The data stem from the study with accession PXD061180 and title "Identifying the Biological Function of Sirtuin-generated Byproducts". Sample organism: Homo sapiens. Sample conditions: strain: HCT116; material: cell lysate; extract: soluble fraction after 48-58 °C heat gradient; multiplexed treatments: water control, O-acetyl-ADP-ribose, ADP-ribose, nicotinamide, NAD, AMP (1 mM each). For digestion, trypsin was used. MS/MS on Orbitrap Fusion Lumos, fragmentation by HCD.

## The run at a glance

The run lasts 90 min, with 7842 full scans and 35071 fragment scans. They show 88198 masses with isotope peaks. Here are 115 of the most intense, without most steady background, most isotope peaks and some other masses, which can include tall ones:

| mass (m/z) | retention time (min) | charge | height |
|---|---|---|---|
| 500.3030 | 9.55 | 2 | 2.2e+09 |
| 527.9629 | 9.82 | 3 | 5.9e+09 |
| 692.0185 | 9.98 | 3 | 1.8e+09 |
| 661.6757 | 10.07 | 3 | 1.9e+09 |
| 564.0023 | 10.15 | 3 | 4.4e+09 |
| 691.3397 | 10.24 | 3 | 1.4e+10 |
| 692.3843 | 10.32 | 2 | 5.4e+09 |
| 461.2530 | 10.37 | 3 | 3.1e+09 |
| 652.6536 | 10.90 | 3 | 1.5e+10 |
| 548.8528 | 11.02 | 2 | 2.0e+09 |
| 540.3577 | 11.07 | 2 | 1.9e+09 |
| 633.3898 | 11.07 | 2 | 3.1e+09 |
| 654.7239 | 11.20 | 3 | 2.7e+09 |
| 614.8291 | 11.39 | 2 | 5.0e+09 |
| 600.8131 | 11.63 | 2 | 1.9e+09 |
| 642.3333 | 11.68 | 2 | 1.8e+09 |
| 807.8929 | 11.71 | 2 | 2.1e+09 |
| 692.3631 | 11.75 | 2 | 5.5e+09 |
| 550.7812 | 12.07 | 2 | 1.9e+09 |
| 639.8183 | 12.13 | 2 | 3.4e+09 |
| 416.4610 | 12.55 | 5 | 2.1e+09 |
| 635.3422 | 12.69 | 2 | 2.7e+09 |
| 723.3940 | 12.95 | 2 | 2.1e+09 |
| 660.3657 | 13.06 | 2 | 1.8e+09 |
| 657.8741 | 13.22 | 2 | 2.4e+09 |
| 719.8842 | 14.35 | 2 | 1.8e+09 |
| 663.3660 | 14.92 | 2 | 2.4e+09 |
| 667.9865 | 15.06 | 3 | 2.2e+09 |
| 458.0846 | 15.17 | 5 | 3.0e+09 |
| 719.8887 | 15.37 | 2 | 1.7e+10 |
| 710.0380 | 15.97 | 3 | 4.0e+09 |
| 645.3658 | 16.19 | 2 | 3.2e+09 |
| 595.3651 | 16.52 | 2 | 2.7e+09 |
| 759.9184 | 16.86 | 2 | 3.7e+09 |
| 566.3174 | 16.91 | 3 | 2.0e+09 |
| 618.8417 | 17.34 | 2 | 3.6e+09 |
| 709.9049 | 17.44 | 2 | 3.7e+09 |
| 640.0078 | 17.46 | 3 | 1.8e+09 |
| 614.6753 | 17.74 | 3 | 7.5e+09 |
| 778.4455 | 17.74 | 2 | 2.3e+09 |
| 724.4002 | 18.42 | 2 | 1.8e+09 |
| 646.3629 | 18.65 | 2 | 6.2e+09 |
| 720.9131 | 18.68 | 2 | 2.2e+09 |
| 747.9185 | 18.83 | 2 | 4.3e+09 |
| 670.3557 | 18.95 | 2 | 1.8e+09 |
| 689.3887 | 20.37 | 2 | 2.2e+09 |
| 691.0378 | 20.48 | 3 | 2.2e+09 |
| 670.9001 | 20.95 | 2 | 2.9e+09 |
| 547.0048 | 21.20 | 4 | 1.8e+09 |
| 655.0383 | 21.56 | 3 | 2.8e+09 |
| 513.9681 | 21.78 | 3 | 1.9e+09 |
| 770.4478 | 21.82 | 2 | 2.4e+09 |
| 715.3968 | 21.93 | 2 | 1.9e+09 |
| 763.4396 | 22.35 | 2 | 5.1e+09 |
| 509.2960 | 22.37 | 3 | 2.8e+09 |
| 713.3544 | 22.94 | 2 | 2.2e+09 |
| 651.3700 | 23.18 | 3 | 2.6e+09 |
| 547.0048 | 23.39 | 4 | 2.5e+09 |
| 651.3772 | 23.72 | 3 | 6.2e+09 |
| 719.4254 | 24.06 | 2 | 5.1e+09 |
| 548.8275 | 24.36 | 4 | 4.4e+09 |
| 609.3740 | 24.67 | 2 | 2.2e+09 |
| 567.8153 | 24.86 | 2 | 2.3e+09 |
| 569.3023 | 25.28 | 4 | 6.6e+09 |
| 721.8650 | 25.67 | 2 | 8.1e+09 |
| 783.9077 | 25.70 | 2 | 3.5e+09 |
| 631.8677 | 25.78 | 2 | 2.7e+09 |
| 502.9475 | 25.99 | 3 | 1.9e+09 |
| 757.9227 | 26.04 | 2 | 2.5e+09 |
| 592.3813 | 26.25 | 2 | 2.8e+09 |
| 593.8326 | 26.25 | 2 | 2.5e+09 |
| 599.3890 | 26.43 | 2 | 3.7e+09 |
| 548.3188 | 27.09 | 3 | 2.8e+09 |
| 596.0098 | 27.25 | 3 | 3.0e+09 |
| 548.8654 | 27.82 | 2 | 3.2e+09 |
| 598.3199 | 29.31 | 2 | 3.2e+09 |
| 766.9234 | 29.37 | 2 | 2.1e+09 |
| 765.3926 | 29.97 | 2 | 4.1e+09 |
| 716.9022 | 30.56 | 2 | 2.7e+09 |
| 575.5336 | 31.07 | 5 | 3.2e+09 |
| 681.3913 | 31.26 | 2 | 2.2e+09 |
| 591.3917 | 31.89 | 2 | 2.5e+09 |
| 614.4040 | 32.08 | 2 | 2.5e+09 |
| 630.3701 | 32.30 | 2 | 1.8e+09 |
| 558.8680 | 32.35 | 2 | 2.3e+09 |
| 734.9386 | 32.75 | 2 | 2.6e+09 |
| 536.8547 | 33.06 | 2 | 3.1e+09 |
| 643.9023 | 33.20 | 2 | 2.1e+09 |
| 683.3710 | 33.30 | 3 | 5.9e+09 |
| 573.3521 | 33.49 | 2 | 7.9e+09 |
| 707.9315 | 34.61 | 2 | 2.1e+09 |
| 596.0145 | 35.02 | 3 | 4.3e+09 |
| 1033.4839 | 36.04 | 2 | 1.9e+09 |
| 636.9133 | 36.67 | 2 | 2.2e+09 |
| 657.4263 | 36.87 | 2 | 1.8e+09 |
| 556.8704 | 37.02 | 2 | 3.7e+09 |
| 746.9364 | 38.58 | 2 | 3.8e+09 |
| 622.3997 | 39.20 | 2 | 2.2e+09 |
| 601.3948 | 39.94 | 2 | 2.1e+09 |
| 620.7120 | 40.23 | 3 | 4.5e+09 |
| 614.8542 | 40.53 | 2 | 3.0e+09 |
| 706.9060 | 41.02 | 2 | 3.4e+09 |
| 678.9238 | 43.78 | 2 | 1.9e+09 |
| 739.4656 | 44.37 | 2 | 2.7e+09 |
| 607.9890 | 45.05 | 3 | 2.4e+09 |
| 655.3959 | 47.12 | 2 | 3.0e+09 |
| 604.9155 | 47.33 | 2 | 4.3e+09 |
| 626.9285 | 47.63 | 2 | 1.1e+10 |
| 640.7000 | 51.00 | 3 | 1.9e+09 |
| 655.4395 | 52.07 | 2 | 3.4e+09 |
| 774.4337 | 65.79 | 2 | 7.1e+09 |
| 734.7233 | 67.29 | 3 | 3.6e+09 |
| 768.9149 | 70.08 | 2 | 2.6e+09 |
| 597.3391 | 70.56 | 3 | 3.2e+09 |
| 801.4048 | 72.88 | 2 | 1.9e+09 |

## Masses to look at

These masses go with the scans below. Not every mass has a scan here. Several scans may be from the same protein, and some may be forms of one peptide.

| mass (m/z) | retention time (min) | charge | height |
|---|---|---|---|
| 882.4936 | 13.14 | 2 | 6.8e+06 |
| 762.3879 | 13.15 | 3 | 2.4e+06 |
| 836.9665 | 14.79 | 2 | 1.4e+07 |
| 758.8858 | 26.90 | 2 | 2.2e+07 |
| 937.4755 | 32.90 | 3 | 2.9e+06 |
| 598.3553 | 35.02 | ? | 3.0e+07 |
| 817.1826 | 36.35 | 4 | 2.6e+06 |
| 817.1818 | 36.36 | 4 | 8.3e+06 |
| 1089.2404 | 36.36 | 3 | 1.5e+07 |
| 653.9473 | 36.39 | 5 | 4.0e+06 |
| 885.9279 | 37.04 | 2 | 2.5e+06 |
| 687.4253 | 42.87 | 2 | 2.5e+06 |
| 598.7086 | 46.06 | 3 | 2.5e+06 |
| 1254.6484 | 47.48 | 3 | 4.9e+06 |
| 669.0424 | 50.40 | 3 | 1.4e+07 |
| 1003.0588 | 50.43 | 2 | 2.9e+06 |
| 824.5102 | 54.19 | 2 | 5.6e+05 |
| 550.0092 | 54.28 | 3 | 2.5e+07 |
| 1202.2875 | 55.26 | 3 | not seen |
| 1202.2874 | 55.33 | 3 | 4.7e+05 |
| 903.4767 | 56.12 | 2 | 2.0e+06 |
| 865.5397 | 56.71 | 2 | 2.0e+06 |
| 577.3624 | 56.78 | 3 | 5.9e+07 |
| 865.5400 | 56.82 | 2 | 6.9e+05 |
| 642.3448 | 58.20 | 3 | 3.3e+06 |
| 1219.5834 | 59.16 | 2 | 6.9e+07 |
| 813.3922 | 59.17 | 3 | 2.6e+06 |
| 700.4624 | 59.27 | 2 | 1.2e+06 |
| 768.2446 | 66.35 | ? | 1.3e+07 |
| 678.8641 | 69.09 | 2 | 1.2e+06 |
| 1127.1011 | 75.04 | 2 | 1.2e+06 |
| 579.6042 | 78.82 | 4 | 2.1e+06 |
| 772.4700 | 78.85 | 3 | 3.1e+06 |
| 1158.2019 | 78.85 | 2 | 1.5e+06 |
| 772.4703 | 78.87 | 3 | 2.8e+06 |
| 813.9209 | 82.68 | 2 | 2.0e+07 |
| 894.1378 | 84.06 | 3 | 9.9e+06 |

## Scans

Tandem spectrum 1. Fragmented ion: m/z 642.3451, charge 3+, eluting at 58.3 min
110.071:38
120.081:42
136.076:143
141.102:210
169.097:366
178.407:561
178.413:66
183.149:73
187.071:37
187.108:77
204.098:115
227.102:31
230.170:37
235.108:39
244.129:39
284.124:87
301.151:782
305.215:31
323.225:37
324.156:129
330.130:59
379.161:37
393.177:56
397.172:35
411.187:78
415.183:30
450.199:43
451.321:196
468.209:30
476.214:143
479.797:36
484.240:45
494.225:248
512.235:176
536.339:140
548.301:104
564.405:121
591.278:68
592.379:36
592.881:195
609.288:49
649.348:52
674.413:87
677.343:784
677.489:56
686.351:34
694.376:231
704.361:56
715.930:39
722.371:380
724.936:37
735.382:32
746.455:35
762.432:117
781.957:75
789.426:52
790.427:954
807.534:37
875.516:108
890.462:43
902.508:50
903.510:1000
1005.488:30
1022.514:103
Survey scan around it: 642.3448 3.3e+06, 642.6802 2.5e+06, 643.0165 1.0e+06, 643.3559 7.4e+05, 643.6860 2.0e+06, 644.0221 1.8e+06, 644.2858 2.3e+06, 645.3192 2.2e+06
Likeliest peptide: [TMTpro]-GGEELLPPESTPIPAN, highly likely
Source protein: Eukaryotic translation initiation factor 4 gamma 1 (EIF4G1, Q04637)
Annotated peaks: 141.102 int PA-CO, 169.097 int PA, 187.071 y2-NH3, 204.098 y2, 227.102 int PE, 284.124 y3-NH3, 301.151 y3, 305.215 cleaved tag, 324.156 int PPE, 411.187 int PPES, 415.183 int PEST, 512.235 int PPEST, 548.301 b3, 609.288 int PPESTP, 649.348 a4, 677.343 b4, 762.432 a5, 790.427 b5, 875.516 a6, 903.510 b6, 1005.488 y10-NH3, 1022.514 y10

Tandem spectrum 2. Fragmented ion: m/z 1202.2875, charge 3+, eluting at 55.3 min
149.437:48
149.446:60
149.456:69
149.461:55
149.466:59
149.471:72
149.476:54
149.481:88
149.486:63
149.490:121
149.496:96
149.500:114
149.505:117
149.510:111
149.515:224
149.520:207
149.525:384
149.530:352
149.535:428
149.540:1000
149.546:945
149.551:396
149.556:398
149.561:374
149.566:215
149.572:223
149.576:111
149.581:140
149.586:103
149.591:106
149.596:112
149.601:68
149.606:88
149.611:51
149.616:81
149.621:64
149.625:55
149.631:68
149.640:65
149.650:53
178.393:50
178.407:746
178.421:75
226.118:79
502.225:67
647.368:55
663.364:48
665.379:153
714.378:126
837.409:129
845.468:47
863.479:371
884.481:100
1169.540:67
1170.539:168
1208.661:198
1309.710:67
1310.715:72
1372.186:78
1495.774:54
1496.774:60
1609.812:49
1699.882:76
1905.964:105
Likeliest peptide: [TMTpro]-TASTPTPPQTGGGLEPQANGETPQVAVIVRPDD, highly likely
Source protein: Eukaryotic translation initiation factor 4 gamma 1 (EIF4G1, Q04637)
Annotated peaks: 502.225 y4, 647.368 b4-H2O, 665.379 b4, 714.378 y6, 845.468 b6-H2O, 863.479 b6, 884.481 y8, 1208.661 y11, 1309.710 y12, 1310.715 y12 iso1, 1495.774 y14, 1496.774 y14 iso1, 1609.812 y15, 1699.882 b15, 1905.964 y18

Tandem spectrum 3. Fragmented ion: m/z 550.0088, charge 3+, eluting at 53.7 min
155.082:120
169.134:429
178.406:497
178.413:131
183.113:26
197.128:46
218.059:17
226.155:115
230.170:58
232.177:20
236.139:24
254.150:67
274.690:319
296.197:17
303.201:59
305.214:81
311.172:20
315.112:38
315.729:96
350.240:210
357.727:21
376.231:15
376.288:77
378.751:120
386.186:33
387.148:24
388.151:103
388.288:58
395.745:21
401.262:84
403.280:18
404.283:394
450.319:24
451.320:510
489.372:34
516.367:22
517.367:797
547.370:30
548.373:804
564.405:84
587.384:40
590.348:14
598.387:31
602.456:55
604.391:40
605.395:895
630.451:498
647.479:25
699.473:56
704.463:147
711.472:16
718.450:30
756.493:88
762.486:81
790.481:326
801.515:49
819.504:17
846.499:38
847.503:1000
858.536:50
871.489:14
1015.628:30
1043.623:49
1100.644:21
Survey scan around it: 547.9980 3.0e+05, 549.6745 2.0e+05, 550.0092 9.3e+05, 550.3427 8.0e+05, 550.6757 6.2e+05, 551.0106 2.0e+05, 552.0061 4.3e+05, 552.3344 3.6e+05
Likeliest peptide: [TMTpro]-VLLC[Carbamidomethyl]GPVGPK[TMTpro], almost certain
Source protein: ADP-dependent glucokinase (ADPGK, Q9BRR6)
Annotated peaks: 155.082 int GP, 169.134 int PV-CO, 197.128 int PV, 218.059 int C[Carbamidomethyl]G, 254.150 int GPV, 274.690 y2^2+, 303.201 y3^2+, 305.214 cleaved tag, 311.172 int GPVG, 315.112 int C[Carbamidomethyl]GP, 376.288 a1, 401.262 y5^2+, 404.283 b1, 451.320 y1, 489.372 a2, 517.367 b2, 548.373 y2, 587.384 y3-H2O, 602.456 a3, 605.395 y3, 630.451 b3, 704.463 y4, 762.486 a4, 790.481 b4, 801.515 y5, 819.504 a5, 847.503 b5, 858.536 y6, 1015.628 a7, 1043.623 b7, 1100.644 b8

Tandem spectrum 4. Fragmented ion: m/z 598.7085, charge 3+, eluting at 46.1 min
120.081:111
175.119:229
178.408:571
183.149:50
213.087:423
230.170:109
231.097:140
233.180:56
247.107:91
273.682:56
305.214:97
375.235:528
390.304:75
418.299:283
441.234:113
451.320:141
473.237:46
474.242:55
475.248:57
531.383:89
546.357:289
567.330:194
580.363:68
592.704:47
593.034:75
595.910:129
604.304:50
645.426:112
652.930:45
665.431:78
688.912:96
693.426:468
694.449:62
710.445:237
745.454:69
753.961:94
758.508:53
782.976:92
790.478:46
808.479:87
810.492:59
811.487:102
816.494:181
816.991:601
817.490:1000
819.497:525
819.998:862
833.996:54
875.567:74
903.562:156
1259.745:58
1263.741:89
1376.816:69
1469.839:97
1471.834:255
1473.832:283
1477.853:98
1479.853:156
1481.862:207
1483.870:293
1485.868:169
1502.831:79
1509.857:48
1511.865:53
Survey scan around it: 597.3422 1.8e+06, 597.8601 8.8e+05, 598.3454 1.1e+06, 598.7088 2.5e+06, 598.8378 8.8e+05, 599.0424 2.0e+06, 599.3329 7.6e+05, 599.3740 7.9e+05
Likeliest peptide: [TMTpro]-LLNLK[TMTpro]NDSLR, almost certain
Source protein: Translin (TSN, Q15631)
Annotated peaks: 175.119 y1, 305.214 cleaved tag, 375.235 y3, 390.304 a1, 418.299 b1, 473.237 y4-NH3, 531.383 b2, 592.704 parent-H2O^3+, 593.034 parent-NH3^3+, 595.910 b5^2+, 604.304 y5, 645.426 b3, 652.930 b6^2+, 688.912 y9^2+, 710.445 b7^2+, 745.454 b8-NH3^2+, 753.961 b8^2+, 758.508 b4, 1263.741 y8, 1376.816 y9

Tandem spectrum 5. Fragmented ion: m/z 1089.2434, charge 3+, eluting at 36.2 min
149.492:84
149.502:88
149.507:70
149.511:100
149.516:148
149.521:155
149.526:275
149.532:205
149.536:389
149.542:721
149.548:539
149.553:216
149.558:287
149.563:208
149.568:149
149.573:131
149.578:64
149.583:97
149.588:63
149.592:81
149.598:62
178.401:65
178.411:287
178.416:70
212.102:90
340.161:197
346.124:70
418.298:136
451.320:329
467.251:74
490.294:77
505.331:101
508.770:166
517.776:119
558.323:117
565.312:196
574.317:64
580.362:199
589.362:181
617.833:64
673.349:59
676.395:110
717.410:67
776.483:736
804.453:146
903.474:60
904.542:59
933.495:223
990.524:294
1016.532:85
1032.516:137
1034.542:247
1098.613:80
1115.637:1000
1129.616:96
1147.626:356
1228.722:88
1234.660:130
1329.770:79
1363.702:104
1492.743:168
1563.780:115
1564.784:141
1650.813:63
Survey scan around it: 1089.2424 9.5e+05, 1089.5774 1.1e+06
Likeliest peptide: [TMTpro]-GQVSQETLSEEASSQATLPNQPVEK[TMTpro], almost certain
Source protein: Fanconi anemia group I protein (FANCI, Q9NVI1)
Annotated peaks: 212.102 int PN, 340.161 int PNQ, 346.124 int SEE, 451.320 y1, 490.294 b2, 558.323 y7^2+, 580.362 y2, 589.362 b3, 676.395 b4, 776.483 y4, 804.453 b5, 904.542 y5, 933.495 b6, 1016.532 y16^2+, 1034.542 b7, 1098.613 y7-NH3, 1115.637 y7, 1129.616 b8-H2O, 1147.626 b8, 1228.722 y8, 1234.660 b9, 1329.770 y9, 1363.702 b10, 1492.743 b11, 1563.780 b12, 1564.784 b12 iso1, 1650.813 b13

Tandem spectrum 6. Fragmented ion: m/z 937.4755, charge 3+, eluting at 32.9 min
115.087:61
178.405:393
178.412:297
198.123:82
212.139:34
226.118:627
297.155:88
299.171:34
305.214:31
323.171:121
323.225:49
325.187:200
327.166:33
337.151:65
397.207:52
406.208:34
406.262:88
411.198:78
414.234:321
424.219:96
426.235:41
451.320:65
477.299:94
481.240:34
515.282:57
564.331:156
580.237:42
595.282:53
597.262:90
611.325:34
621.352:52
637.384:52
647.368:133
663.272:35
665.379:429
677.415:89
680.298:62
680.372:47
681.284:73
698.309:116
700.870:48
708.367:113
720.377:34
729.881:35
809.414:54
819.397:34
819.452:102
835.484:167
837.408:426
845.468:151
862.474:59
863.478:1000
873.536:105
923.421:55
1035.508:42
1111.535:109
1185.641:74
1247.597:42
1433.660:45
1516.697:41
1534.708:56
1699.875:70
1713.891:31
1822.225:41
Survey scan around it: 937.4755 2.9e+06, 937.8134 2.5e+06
Relative to scan 2, this peptide measures about 794.44 Da lighter. The peaks in common include that scan's b4, b6 and b15. Moved by the same mass: that scan's y11 to 414.234 (y4 here), y12 to 515.282 (y5 here), y18 to 1111.535 (y11 here).
Likeliest peptide: [TMTpro]-TASTPTPPQTGGGLEPQANGETPQVA, highly likely
Source protein: Eukaryotic translation initiation factor 4 gamma 1 (EIF4G1, Q04637)
Annotated peaks: 297.155 int PQA, 299.171 y3-H2O, 305.214 cleaved tag, 323.171 int PPQ, 325.187 int PQV, 327.166 int PQT, 397.207 y4-NH3, 406.262 b1, 411.198 int PQAN, 414.234 y4, 424.219 int TPPQ, 426.235 int TPQV, 477.299 b2, 481.240 int PPQTG, 515.282 y5, 564.331 b3, 597.262 int PQANGE, 637.384 a4, 647.368 b4-H2O, 665.379 b4, 835.484 a6, 845.468 b6-H2O, 863.478 b6, 1111.535 y11, 1185.641 b9, 1699.875 b15

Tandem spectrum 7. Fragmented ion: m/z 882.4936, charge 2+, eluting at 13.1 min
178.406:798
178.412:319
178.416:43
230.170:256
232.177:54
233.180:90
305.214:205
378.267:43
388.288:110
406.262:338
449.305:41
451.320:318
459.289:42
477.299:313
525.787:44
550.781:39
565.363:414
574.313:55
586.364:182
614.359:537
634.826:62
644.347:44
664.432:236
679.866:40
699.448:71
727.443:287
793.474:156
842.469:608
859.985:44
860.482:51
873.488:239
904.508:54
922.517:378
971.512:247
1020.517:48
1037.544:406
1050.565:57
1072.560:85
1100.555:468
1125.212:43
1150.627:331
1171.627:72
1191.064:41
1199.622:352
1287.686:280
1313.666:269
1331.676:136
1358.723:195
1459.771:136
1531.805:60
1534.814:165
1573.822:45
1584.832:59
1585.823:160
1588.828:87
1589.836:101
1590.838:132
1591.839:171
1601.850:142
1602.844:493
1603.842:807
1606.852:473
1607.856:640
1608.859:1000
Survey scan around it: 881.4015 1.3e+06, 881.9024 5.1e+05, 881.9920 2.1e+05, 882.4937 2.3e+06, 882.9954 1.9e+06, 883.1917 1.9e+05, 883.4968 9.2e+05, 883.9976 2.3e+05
Likeliest peptide: [TMTpro]-TAHLDEEVNK[TMTpro], almost certain
Source protein: C-1-tetrahydrofolate synthase, cytoplasmic (MTHFD1, P11586)
Annotated peaks: 305.214 cleaved tag, 378.267 a1, 406.262 b1, 449.305 a2, 451.320 y1, 459.289 b2-H2O, 477.299 b2, 550.781 b7^2+, 565.363 y2, 586.364 a3, 614.359 b3, 644.347 y8^2+, 664.432 y3, 679.866 y9^2+, 699.448 a4, 727.443 b4, 793.474 y4, 842.469 b5, 873.488 parent-H2O^2+, 904.508 y5-H2O, 922.517 y5, 971.512 b6, 1020.517 y6-NH3, 1037.544 y6, 1072.560 a7, 1100.555 b7, 1150.627 y7, 1171.627 a8, 1199.622 b8, 1287.686 y8, 1313.666 b9, 1358.723 y9

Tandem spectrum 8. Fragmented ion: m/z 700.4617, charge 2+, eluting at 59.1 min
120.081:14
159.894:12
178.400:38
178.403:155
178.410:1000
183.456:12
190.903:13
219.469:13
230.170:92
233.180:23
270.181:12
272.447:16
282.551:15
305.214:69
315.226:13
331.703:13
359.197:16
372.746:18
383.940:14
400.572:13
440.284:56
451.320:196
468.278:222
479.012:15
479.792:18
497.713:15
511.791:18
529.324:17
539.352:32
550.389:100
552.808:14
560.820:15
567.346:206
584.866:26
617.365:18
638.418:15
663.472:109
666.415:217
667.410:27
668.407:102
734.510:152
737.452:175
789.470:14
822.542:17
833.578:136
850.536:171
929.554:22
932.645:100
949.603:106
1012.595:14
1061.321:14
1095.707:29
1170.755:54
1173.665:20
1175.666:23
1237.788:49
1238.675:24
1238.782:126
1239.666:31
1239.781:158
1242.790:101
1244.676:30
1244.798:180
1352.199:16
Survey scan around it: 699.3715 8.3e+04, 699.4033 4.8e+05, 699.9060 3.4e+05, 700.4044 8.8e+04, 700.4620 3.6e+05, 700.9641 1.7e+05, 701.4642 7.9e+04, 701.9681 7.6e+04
Likeliest peptide: [TMTpro]-YVVALVK[TMTpro], almost certain
Source protein: RNA-binding protein 27 (RBM27, Q9P2N5)
Annotated peaks: 270.181 int VVA, 305.214 cleaved tag, 440.284 a1, 451.320 y1, 468.278 b1, 539.352 a2, 550.389 y2, 567.346 b2, 638.418 a3, 663.472 y3, 666.415 b3, 734.510 y4, 737.452 b4, 822.542 a5, 833.578 y5, 850.536 b5, 932.645 y6, 949.603 b6

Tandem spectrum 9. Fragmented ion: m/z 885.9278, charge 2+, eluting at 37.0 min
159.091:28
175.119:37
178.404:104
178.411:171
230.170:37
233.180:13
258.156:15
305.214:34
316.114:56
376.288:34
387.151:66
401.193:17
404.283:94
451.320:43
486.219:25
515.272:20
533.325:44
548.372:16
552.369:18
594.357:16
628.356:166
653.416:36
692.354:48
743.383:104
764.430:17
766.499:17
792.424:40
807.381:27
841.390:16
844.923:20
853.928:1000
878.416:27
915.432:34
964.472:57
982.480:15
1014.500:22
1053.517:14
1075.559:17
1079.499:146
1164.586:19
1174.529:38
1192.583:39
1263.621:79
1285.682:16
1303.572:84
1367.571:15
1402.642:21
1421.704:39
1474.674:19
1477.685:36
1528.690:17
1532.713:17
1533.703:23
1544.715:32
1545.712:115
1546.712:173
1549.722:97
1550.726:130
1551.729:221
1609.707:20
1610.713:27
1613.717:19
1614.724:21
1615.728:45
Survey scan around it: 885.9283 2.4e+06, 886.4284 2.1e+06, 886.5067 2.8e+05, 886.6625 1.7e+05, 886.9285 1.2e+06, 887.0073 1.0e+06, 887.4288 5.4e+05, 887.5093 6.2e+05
Likeliest peptide: [TMTpro]-VEC[Carbamidomethyl]VGDDIAWM[Oxidation]R, almost certain
Source protein: Phosphoenolpyruvate carboxykinase [GTP], mitochondrial (PCK2, Q16822)
Annotated peaks: 159.091 imm W, 175.119 y1, 258.156 y2-CH4SO, 305.214 cleaved tag, 376.288 a1, 404.283 b1, 515.272 y4-CH4SO, 533.325 b2, 628.356 y5-CH4SO, 692.354 y5, 743.383 y6-CH4SO, 764.430 a4, 792.424 b4, 807.381 y6, 853.928 parent-CH4SO^2+, 915.432 y8-CH4SO, 964.472 b6, 1014.500 y9-CH4SO, 1079.499 b7, 1164.586 a8, 1174.529 y10-CH4SO, 1192.583 b8, 1263.621 b9, 1303.572 y11-CH4SO, 1367.571 y11

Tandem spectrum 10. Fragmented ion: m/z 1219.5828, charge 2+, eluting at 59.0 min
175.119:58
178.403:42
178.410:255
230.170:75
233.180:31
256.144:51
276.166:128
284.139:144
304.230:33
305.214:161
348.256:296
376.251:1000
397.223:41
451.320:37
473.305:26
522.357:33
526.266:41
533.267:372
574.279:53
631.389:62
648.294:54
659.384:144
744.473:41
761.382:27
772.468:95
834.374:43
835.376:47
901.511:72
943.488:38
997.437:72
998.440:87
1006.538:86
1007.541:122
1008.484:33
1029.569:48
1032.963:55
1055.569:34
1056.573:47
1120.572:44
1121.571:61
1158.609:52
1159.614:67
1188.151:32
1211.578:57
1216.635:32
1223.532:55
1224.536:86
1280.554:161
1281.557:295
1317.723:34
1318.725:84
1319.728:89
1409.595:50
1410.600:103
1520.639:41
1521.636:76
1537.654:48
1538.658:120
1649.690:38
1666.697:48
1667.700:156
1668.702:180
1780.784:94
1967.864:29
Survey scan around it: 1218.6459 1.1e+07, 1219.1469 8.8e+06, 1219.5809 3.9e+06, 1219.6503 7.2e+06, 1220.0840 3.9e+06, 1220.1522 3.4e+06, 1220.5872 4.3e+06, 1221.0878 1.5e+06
Likeliest peptide: [TMTpro]-APWIEQEGPEYWDQETR, almost certain
Source protein: HLA class I histocompatibility antigen, A alpha chain (HLA-A, P04439)
Annotated peaks: 175.119 y1, 256.144 int PW-CO, 276.166 y2, 284.139 int PW, 305.214 cleaved tag, 348.256 a1, 376.251 b1, 397.223 int PWI, 473.305 b2, 526.266 int PWIE, 533.267 y4, 631.389 a3, 648.294 y5, 659.384 b3, 744.473 a4, 772.468 b4, 834.374 y6, 901.511 b5, 997.437 y7, 998.440 y7 iso1, 1029.569 b6, 1158.609 b7, 1159.614 b7 iso1, 1223.532 y9, 1280.554 y10, 1409.595 y11, 1520.639 y12-NH3, 1537.654 y12, 1666.697 y13

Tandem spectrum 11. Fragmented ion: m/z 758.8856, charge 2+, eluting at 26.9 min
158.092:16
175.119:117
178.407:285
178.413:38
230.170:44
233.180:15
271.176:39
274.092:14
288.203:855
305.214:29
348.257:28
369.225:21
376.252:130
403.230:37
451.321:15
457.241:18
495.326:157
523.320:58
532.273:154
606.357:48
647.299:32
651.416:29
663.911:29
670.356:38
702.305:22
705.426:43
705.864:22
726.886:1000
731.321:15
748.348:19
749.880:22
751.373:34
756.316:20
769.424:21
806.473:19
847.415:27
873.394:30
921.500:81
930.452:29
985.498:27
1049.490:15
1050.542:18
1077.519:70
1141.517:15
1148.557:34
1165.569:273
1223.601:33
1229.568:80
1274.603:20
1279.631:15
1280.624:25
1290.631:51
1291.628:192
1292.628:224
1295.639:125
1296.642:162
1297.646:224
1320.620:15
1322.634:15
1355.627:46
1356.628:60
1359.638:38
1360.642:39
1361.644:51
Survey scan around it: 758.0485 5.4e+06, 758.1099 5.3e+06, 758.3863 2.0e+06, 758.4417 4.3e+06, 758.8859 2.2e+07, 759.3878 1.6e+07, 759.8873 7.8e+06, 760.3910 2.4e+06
Likeliest peptide: [TMTpro]-AFM[Oxidation]VTDEDIR, almost certain
Source protein: Methyl-CpG-binding domain protein 3 (MBD3, O95983)
Annotated peaks: 158.092 y1-NH3, 175.119 y1, 271.176 y2-NH3, 288.203 y2, 305.214 cleaved tag, 348.257 a1, 376.252 b1, 403.230 y3, 495.326 a2, 523.320 b2, 532.273 y4, 606.357 b3-CH4SO, 647.299 y5, 670.356 b3, 705.426 b4-CH4SO, 726.886 parent-CH4SO^2+, 731.321 y6-NH3, 748.348 y6, 749.880 parent-H2O^2+, 769.424 b4, 806.473 b5-CH4SO, 847.415 y7, 921.500 b6-CH4SO, 930.452 y8-CH4SO, 985.498 b6, 1050.542 b7-CH4SO, 1077.519 y9-CH4SO, 1141.517 y9, 1165.569 b8-CH4SO, 1229.568 b8

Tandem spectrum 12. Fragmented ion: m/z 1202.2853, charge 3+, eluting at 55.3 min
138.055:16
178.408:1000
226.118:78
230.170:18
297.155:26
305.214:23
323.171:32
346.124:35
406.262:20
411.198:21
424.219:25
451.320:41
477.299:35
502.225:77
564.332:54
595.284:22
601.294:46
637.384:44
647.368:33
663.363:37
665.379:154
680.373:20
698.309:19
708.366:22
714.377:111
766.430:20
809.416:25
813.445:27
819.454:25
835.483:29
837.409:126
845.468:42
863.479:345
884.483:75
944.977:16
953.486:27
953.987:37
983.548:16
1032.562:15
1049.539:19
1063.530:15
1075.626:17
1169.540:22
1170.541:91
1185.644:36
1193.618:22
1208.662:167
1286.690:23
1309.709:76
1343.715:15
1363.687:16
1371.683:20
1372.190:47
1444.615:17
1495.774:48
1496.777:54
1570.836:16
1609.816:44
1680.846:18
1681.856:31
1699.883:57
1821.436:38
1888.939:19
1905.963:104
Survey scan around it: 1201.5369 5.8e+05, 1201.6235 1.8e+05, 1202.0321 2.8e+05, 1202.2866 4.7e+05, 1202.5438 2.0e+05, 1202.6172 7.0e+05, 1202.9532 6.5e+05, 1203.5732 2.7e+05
Same precursor as scan 2 and at about the same time. Shared peaks include scan 2's y4, y6, y8, y11, y12, y14, y15 and y18.
Likeliest peptide: [TMTpro]-TASTPTPPQTGGGLEPQANGETPQVAVIVRPDD, almost certain
Source protein: Eukaryotic translation initiation factor 4 gamma 1 (EIF4G1, Q04637)
Annotated peaks: 226.118 int PQ, 297.155 int PQA, 305.214 cleaved tag, 323.171 int PPQ, 346.124 y3, 406.262 b1, 411.198 int PQAN, 424.219 int TPPQ, 477.299 b2, 502.225 y4, 564.332 b3, 601.294 y5, 637.384 a4, 647.368 b4-H2O, 665.379 b4, 714.377 y6, 813.445 y7, 835.483 a6, 845.468 b6-H2O, 863.479 b6, 884.483 y8, 944.977 y18-NH3^2+, 953.486 y18^2+, 953.987 y18^2+ iso1, 983.548 y9, 1185.644 b9, 1208.662 y11, 1286.690 b10, 1309.709 y12, 1343.715 b11, 1371.683 y27^2+, 1372.190 y27^2+ iso1, 1495.774 y14, 1496.777 y14 iso1, 1570.836 b14, 1609.816 y15, 1680.846 y16, 1681.856 b15-H2O, 1699.883 b15, 1888.939 y18-NH3, 1905.963 y18

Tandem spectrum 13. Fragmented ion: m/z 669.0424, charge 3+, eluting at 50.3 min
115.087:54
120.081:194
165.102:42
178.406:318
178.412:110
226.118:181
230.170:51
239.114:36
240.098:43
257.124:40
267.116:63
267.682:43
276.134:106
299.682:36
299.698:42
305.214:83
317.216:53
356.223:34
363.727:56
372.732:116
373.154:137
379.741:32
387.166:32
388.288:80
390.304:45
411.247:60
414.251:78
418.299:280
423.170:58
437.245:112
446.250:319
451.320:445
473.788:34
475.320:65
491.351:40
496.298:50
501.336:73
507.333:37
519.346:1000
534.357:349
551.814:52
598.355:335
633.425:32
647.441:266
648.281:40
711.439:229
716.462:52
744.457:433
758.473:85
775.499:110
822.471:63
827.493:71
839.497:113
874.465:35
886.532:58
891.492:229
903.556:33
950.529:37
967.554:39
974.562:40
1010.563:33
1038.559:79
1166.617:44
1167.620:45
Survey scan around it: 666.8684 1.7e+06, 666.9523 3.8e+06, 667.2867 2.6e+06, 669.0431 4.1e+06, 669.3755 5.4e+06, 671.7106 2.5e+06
Likeliest peptide: [TMTpro]-LTPQM[Oxidation]FQQLM[Oxidation]K[TMTpro], almost certain
Source protein: Eukaryotic translation initiation factor 4 gamma 1 (EIF4G1, Q04637)
Annotated peaks: 120.081 imm F, 226.118 int PQ, 257.124 int QQ, 267.682 y2-CH4SO^2+, 276.134 int FQ, 299.682 y2^2+, 305.214 cleaved tag, 356.223 y3^2+, 373.154 int PQM[Oxidation], 390.304 a1, 418.299 b1, 423.170 int QM[Oxidation]F, 451.320 y1, 491.351 a2, 501.336 b2-H2O, 519.346 b2, 534.357 y2-CH4SO, 598.355 y2, 647.441 y3-CH4SO, 648.281 int PQM[Oxidation]FQ, 711.439 y3, 716.462 a4, 744.457 b4, 775.499 y4-CH4SO, 822.471 y4-NH3, 827.493 b5-CH4SO, 839.497 y4, 874.465 b5-NH3, 891.492 b5, 903.556 y5-CH4SO, 950.529 y5-NH3, 967.554 y5, 974.562 b6-CH4SO, 1010.563 a6, 1038.559 b6, 1166.617 b7, 1167.620 b7 iso1

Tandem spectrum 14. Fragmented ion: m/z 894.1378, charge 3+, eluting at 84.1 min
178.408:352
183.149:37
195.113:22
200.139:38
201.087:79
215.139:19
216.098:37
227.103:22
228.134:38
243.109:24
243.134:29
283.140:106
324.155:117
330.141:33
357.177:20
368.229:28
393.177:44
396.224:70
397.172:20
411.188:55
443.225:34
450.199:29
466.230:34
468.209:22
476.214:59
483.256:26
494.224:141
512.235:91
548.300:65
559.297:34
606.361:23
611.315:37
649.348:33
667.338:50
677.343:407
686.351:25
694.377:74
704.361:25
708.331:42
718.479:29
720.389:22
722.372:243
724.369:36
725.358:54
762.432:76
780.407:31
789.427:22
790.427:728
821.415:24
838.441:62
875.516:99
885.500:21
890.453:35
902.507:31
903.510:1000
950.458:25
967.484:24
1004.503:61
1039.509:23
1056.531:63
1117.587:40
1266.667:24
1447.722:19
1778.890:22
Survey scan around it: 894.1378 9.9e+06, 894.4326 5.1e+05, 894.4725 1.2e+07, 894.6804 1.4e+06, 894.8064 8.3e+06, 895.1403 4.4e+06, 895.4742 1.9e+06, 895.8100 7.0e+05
Relative to scan 1, the neutral mass is about 755.38 Da heavier. Shared peaks include scan 1's b3, b4, b5 and b6. Moved by the same mass: scan 1's y3 to 1056.531 (y10 here).
Likeliest peptide: [TMTpro]-GGEELLPPESTPIPANLSQNLEA, highly likely
Source protein: Eukaryotic translation initiation factor 4 gamma 1 (EIF4G1, Q04637)
Annotated peaks: 195.113 int PP, 200.139 int NL-CO, 201.087 y2-H2O, 215.139 int EL-CO, 216.098 int SQ, 227.103 int PE, 228.134 int NL, 243.109 int QN, 243.134 int EL, 283.140 int PAN, 324.155 int PPE, 330.141 int SQN, 357.177 int NLE, 396.224 int IPAN, 411.188 int PPES, 443.225 int NLSQ, 483.256 int PANLS, 512.235 int PPEST, 548.300 b3, 606.361 int PIPANL, 611.315 int PANLSQ, 649.348 a4, 677.343 b4, 762.432 a5, 790.427 b5, 875.516 a6, 885.500 b6-H2O, 903.510 b6, 1039.509 y10-NH3, 1056.531 y10, 1266.667 y12

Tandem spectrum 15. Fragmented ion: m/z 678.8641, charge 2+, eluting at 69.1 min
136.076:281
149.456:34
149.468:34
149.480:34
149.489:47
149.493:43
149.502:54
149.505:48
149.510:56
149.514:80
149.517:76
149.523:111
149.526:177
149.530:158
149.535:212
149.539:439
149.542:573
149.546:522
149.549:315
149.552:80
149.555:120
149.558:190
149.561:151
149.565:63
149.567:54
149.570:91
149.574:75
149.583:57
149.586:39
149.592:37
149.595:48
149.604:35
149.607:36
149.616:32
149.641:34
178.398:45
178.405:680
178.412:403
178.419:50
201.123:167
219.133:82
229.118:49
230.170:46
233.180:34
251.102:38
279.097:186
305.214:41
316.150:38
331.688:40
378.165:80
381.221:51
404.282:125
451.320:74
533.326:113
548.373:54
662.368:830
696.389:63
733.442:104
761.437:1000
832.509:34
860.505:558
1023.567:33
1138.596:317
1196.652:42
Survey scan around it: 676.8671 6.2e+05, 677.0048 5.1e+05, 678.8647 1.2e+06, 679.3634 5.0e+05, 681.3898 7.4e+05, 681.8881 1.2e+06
Likeliest peptide: [TMTpro]-VEEVVYDLS, almost certain
Source protein: Translin (TSN, Q15631)
Annotated peaks: 136.076 imm Y, 201.123 y2-H2O, 219.133 y2, 305.214 cleaved tag, 316.150 y3-H2O, 378.165 int VYD, 404.282 b1, 533.326 b2, 662.368 b3, 733.442 a4, 761.437 b4, 832.509 a5, 860.505 b5, 1023.567 b6, 1138.596 b7

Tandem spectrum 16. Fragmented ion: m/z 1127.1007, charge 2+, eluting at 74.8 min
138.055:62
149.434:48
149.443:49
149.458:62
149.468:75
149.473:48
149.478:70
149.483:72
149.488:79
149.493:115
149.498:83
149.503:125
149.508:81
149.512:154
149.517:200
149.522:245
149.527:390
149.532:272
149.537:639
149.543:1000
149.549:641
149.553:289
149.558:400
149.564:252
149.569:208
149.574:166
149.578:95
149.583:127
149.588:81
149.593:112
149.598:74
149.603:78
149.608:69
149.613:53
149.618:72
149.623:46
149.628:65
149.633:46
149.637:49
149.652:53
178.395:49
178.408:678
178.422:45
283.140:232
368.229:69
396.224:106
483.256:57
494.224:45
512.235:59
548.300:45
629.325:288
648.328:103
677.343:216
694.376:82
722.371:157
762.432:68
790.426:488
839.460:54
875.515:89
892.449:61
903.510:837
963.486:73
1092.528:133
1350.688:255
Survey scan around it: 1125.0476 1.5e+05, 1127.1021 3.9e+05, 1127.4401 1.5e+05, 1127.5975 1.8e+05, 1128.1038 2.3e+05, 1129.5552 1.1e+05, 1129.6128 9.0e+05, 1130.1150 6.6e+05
Against scan 1, this peptide measures about 328.17 Da heavier. The peaks in common include that scan's b3, b4, b5 and b6. Shifted by that mass: scan 1's y3 to 629.325 (y6 here), y10 to 1350.688 (y13 here).
Likeliest peptide: [TMTpro]-GGEELLPPESTPIPANLSQ, about even
Source protein: Eukaryotic translation initiation factor 4 gamma 1 (EIF4G1, Q04637), if the peptide is right
Annotated peaks: 548.300 b3, 629.325 y6, 677.343 b4, 762.432 a5, 790.426 b5, 839.460 y8, 875.515 a6, 903.510 b6, 1350.688 y13

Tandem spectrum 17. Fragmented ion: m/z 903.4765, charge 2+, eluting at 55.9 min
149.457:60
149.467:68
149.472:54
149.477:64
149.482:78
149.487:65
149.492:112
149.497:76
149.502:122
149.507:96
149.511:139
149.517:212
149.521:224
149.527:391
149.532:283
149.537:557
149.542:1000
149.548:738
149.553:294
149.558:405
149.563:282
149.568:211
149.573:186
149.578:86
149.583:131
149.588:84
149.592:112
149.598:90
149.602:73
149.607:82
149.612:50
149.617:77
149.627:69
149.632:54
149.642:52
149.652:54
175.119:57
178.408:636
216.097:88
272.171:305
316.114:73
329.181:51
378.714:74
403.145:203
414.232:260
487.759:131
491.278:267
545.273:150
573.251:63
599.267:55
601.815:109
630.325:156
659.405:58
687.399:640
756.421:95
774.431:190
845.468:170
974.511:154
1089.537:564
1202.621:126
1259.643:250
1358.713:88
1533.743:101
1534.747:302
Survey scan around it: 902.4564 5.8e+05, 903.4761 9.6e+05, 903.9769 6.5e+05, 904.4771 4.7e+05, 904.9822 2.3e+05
Likeliest peptide: [TMTpro]-GEPVSAEDLGVSGALT, almost certain
Source protein: C-1-tetrahydrofolate synthase, cytoplasmic (MTHFD1, P11586)
Annotated peaks: 216.097 int SGA, 316.114 int AED, 329.181 int SGAL, 403.145 int SAED, 491.278 b2, 599.267 int PVSAED, 659.405 a4, 687.399 b4, 756.421 b5-H2O, 774.431 b5, 845.468 b6, 974.511 b7, 1089.537 b8, 1202.621 b9, 1259.643 b10, 1358.713 b11

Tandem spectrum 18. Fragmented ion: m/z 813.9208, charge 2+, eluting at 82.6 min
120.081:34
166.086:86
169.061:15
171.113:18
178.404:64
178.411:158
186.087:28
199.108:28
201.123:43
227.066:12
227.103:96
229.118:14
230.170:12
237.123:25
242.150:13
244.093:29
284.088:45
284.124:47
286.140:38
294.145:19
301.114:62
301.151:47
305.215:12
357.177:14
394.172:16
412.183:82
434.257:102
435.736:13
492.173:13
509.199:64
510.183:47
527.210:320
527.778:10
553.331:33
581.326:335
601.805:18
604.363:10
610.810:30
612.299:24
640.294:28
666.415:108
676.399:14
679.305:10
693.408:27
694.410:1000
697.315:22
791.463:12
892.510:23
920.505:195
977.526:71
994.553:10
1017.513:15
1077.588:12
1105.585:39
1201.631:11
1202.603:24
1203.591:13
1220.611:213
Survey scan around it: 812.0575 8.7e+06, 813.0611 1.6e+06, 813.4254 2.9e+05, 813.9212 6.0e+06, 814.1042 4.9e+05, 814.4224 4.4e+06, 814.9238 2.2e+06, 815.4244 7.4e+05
Likeliest peptide: [TMTpro]-EFLPEGQDIGAF, almost certain
Source protein: Eukaryotic translation initiation factor 4 gamma 1 (EIF4G1, Q04637)
Annotated peaks: 120.081 imm F, 166.086 y1, 171.113 int IG, 186.087 int GQ, 199.108 int PE-CO, 201.123 int DI-CO, 227.103 int PE, 229.118 int DI, 237.123 y2, 242.150 int IGA, 244.093 int QD, 284.124 int PEG, 286.140 int DIG, 294.145 y3, 301.114 int GQD, 305.215 cleaved tag, 357.177 int QDI, 412.183 int PEGQ, 434.257 b1, 527.210 int PEGQD, 553.331 a2, 581.326 b2, 640.294 int PEGQDI, 666.415 a3, 676.399 b3-H2O, 694.410 b3, 791.463 b4, 892.510 a5, 920.505 b5, 977.526 b6, 1077.588 a7, 1105.585 b7, 1202.603 b8-H2O, 1203.591 b8-NH3, 1220.611 b8

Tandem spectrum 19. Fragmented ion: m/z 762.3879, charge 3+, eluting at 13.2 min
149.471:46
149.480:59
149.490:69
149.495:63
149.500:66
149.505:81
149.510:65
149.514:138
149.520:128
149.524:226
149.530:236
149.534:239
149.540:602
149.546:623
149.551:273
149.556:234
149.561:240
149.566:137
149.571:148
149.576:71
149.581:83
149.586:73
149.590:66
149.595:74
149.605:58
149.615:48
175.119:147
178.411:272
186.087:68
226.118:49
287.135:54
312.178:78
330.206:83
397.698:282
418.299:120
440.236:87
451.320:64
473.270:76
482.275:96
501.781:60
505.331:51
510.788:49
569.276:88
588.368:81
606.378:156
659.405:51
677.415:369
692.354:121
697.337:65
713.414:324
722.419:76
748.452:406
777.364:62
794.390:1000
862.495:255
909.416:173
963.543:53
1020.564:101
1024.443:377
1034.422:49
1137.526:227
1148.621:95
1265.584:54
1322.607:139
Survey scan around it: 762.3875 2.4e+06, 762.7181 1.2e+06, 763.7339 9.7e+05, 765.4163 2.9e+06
Likeliest peptide: [TMTpro]-LSTAANTGQIDDPQEQHR, almost certain
Source protein: Solute carrier family 41 member 3 (SLC41A3, Q96GZ6)
Annotated peaks: 175.119 y1, 186.087 int AN, 226.118 int PQ, 287.135 int ANT, 312.178 y2, 397.698 y6^2+, 418.299 b1, 440.236 y3, 505.331 b2, 569.276 y4, 588.368 b3-H2O, 606.378 b3, 659.405 b4-H2O, 677.415 b4, 697.337 y5, 748.452 b5, 777.364 y6-NH3, 794.390 y6, 862.495 b6, 909.416 y7, 963.543 b7, 1020.564 b8, 1024.443 y8, 1137.526 y9, 1148.621 b9, 1265.584 y10, 1322.607 y11

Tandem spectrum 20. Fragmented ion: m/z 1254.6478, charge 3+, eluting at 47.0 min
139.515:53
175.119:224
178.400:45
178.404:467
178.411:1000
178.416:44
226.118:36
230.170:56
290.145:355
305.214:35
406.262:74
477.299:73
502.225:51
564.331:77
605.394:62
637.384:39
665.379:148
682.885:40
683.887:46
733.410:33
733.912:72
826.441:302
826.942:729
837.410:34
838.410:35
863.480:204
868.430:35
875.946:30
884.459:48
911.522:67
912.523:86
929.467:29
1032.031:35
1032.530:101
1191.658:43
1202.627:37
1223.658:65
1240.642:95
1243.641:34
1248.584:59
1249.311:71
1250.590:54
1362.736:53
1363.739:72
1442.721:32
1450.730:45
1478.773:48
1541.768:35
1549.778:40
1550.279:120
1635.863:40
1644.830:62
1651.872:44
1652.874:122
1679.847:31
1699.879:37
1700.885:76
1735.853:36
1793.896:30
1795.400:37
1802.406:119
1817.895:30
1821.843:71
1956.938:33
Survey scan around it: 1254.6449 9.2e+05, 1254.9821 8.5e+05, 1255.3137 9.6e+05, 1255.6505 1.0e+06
Against scan 2, this peptide measures about 157.08 Da heavier. Shared peaks include scan 2's b4, b6 and b15.
Likeliest peptide: [TMTpro]-TASTPTPPQTGGGLEPQAN[Deamidated]GETPQVAVIVRPDDR, highly likely
Source protein: Eukaryotic translation initiation factor 4 gamma 1 (EIF4G1, Q04637)
Annotated peaks: 175.119 y1, 290.145 y2, 305.214 cleaved tag, 406.262 b1, 477.299 b2, 502.225 y4, 564.331 b3, 637.384 a4, 665.379 b4, 682.885 y12^2+, 733.410 y13^2+, 826.441 y15^2+, 863.480 b6, 1032.031 y19^2+, 1651.872 y15, 1699.879 b15

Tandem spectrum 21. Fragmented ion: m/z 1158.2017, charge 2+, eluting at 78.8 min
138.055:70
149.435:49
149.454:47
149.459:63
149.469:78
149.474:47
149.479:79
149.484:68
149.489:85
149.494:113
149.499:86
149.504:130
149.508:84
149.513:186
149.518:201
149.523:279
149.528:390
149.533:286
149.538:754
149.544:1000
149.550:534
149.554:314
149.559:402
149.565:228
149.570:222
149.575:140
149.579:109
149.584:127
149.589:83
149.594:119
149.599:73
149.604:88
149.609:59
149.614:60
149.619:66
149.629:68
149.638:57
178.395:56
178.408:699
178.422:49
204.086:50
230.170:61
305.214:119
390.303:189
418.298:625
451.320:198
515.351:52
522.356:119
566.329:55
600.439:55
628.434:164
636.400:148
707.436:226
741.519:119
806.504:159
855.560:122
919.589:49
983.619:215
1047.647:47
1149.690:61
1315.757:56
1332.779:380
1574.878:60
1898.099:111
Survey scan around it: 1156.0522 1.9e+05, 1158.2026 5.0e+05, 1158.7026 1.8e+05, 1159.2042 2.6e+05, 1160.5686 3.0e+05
Likeliest peptide: [TMTpro]-LPILNQPSTQIVANAK[TMTpro], almost certain
Source protein: Perilipin-2 (PLIN2, Q99541)
Annotated peaks: 305.214 cleaved tag, 390.303 a1, 418.298 b1, 451.320 y1, 515.351 b2, 522.356 y2, 566.329 int PILNQ, 600.439 a3, 628.434 b3, 636.400 y3, 707.436 y4, 741.519 b4, 806.504 y5, 855.560 b5, 919.589 y6, 983.619 b6, 1047.647 y7, 1149.690 parent-NH3^2+, 1315.757 y10-NH3, 1332.779 y10, 1574.878 y12, 1898.099 y15

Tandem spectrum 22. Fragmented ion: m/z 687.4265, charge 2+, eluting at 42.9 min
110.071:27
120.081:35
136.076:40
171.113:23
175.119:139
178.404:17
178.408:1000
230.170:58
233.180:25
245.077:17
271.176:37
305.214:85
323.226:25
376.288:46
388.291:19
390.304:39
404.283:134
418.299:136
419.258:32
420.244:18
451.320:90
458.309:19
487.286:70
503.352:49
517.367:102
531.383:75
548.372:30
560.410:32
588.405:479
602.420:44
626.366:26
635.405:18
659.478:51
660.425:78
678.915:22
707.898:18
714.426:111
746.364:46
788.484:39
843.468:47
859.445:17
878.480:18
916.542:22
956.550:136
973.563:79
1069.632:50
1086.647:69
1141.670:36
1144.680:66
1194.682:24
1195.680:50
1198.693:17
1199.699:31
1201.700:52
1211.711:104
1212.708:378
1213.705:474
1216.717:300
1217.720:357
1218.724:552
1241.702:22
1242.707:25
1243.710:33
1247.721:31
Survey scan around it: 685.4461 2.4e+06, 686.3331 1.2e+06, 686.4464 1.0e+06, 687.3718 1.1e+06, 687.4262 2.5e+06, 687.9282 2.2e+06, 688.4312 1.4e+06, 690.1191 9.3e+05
Likeliest peptide: [TMTpro]-LLEQQGLIR, almost certain
Source protein: Phosphoenolpyruvate carboxykinase [GTP], mitochondrial (PCK2, Q16822)
Annotated peaks: 175.119 y1, 271.176 y2-NH3, 305.214 cleaved tag, 390.304 a1, 418.299 b1, 458.309 y4, 531.383 b2, 660.425 b3, 678.915 parent-NH3^2+, 714.426 y6, 788.484 b4, 843.468 y7, 916.542 b5, 956.550 y8, 973.563 b6, 1086.647 b7

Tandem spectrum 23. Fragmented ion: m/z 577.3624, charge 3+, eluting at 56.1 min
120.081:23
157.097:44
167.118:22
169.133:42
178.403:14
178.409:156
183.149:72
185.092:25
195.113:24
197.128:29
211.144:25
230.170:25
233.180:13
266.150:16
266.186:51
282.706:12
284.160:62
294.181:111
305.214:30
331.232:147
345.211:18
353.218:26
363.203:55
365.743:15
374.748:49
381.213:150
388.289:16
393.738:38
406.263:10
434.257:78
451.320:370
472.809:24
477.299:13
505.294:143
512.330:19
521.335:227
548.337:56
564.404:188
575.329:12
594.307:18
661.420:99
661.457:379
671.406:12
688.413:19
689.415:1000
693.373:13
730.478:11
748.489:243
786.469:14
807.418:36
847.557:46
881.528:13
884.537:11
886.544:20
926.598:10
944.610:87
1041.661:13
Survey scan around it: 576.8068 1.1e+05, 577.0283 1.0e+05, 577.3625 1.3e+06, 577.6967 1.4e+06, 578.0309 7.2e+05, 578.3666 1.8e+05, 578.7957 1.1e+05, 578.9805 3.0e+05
Likeliest peptide: [TMTpro]-EAALPPVSPLK[TMTpro], almost certain
Source protein: Eukaryotic translation initiation factor 4 gamma 1 (EIF4G1, Q04637)
Annotated peaks: 157.097 int SP-CO, 167.118 int PP-CO, 169.133 int PV-CO, 183.149 int LP-CO, 185.092 int SP, 195.113 int PP, 197.128 int PV, 211.144 int LP, 266.150 int PVS-H2O, 282.706 y2^2+, 284.160 int PVS, 294.181 int PPV, 305.214 cleaved tag, 331.232 y3^2+, 353.218 int AALP, 365.743 y4-H2O^2+, 374.748 y4^2+, 381.213 int PPVS, 406.263 a1, 434.257 b1, 451.320 y1, 472.809 y6^2+, 477.299 a2, 505.294 b2, 512.330 y7-H2O^2+, 521.335 y7^2+, 548.337 a3, 564.404 y2, 661.420 a4, 661.457 y3, 671.406 b4-H2O, 689.415 b4, 730.478 y4-H2O, 748.489 y4, 786.469 b5, 847.557 y5, 926.598 y6-H2O, 944.610 y6, 1041.661 y7

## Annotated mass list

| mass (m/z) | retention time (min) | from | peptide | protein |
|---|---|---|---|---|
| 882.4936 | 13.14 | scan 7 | [TMTpro]-TAHLDEEVNK[TMTpro] | MTHFD1 |
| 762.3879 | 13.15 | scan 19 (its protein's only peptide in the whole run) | [TMTpro]-LSTAANTGQIDDPQEQHR | SLC41A3 (rests on one peptide) |
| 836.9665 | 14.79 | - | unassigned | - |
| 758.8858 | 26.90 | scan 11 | [TMTpro]-AFM[Oxidation]VTDEDIR | MBD3 |
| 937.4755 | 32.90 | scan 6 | [TMTpro]-TASTPTPPQTGGGLEPQANGETPQVA | EIF4G1 |
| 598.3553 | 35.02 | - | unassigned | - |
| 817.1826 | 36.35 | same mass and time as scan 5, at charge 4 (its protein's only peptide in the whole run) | [TMTpro]-GQVSQETLSEEASSQATLPNQPVEK[TMTpro] | FANCI (rests on one peptide) |
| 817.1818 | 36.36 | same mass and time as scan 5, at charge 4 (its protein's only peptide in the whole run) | [TMTpro]-GQVSQETLSEEASSQATLPNQPVEK[TMTpro] | FANCI (rests on one peptide) |
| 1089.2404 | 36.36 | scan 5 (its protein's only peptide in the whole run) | [TMTpro]-GQVSQETLSEEASSQATLPNQPVEK[TMTpro] | FANCI (rests on one peptide) |
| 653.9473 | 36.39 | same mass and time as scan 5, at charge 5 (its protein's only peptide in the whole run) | [TMTpro]-GQVSQETLSEEASSQATLPNQPVEK[TMTpro] | FANCI (rests on one peptide) |
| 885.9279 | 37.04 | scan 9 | [TMTpro]-VEC[Carbamidomethyl]VGDDIAWM[Oxidation]R | PCK2 |
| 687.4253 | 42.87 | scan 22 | [TMTpro]-LLEQQGLIR | PCK2 |
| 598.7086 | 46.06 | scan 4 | [TMTpro]-LLNLK[TMTpro]NDSLR | TSN |
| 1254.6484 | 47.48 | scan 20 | [TMTpro]-TASTPTPPQTGGGLEPQAN[Deamidated]GETPQVAVIVRPDDR | EIF4G1 |
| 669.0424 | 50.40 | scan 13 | [TMTpro]-LTPQM[Oxidation]FQQLM[Oxidation]K[TMTpro] | EIF4G1 |
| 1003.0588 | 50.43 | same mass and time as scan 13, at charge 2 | [TMTpro]-LTPQM[Oxidation]FQQLM[Oxidation]K[TMTpro] | EIF4G1 |
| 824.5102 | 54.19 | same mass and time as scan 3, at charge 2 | [TMTpro]-VLLC[Carbamidomethyl]GPVGPK[TMTpro] | ADPGK |
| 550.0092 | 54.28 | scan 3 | [TMTpro]-VLLC[Carbamidomethyl]GPVGPK[TMTpro] | ADPGK |
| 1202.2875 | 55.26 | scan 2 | [TMTpro]-TASTPTPPQTGGGLEPQANGETPQVAVIVRPDD | EIF4G1 |
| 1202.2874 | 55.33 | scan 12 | [TMTpro]-TASTPTPPQTGGGLEPQANGETPQVAVIVRPDD | EIF4G1 |
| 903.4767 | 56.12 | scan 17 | [TMTpro]-GEPVSAEDLGVSGALT | MTHFD1 |
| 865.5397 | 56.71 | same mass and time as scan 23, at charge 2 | [TMTpro]-EAALPPVSPLK[TMTpro] | EIF4G1 |
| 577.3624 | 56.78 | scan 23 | [TMTpro]-EAALPPVSPLK[TMTpro] | EIF4G1 |
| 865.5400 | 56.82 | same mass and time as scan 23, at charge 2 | [TMTpro]-EAALPPVSPLK[TMTpro] | EIF4G1 |
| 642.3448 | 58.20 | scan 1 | [TMTpro]-GGEELLPPESTPIPAN | EIF4G1 |
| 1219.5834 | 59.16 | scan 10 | [TMTpro]-APWIEQEGPEYWDQETR | HLA-A |
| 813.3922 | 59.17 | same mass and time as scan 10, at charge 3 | [TMTpro]-APWIEQEGPEYWDQETR | HLA-A |
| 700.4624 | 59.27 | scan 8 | [TMTpro]-YVVALVK[TMTpro] | RBM27 |
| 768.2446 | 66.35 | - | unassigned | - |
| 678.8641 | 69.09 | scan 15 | [TMTpro]-VEEVVYDLS | TSN |
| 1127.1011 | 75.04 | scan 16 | [TMTpro]-GGEELLPPESTPIPANLSQ (uncertain) | EIF4G1, if the peptide is right |
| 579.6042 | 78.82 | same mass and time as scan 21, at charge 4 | [TMTpro]-LPILNQPSTQIVANAK[TMTpro] | PLIN2 |
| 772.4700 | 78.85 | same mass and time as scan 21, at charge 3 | [TMTpro]-LPILNQPSTQIVANAK[TMTpro] | PLIN2 |
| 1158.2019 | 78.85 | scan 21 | [TMTpro]-LPILNQPSTQIVANAK[TMTpro] | PLIN2 |
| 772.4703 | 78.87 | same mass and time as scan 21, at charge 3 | [TMTpro]-LPILNQPSTQIVANAK[TMTpro] | PLIN2 |
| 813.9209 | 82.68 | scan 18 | [TMTpro]-EFLPEGQDIGAF | EIF4G1 |
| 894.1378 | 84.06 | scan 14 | [TMTpro]-GGEELLPPESTPIPANLSQNLEA | EIF4G1 |

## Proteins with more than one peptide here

- Scans 1, 2, 6, 12, 13, 14, 18, 20 and 23: 8 peptides of Eukaryotic translation initiation factor 4 gamma 1 (EIF4G1, Q04637). These scans cover residues 202-235, 479-501, 771-781, 1224-1234 and 1405-1416 of its 1599 residues. Scan 16 may belong here too.
- Scans 4 and 15: 2 peptides of Translin (TSN, Q15631). These scans cover residues 183-192 and 205-213 of its 228 residues.
- Scans 7 and 17: 2 peptides of C-1-tetrahydrofolate synthase, cytoplasmic (MTHFD1, P11586). These scans cover residues 199-208 and 597-612 of its 935 residues.
- Scans 9 and 22: 2 peptides of Phosphoenolpyruvate carboxykinase [GTP], mitochondrial (PCK2, Q16822). These scans cover residues 76-84 and 323-334 of its 640 residues.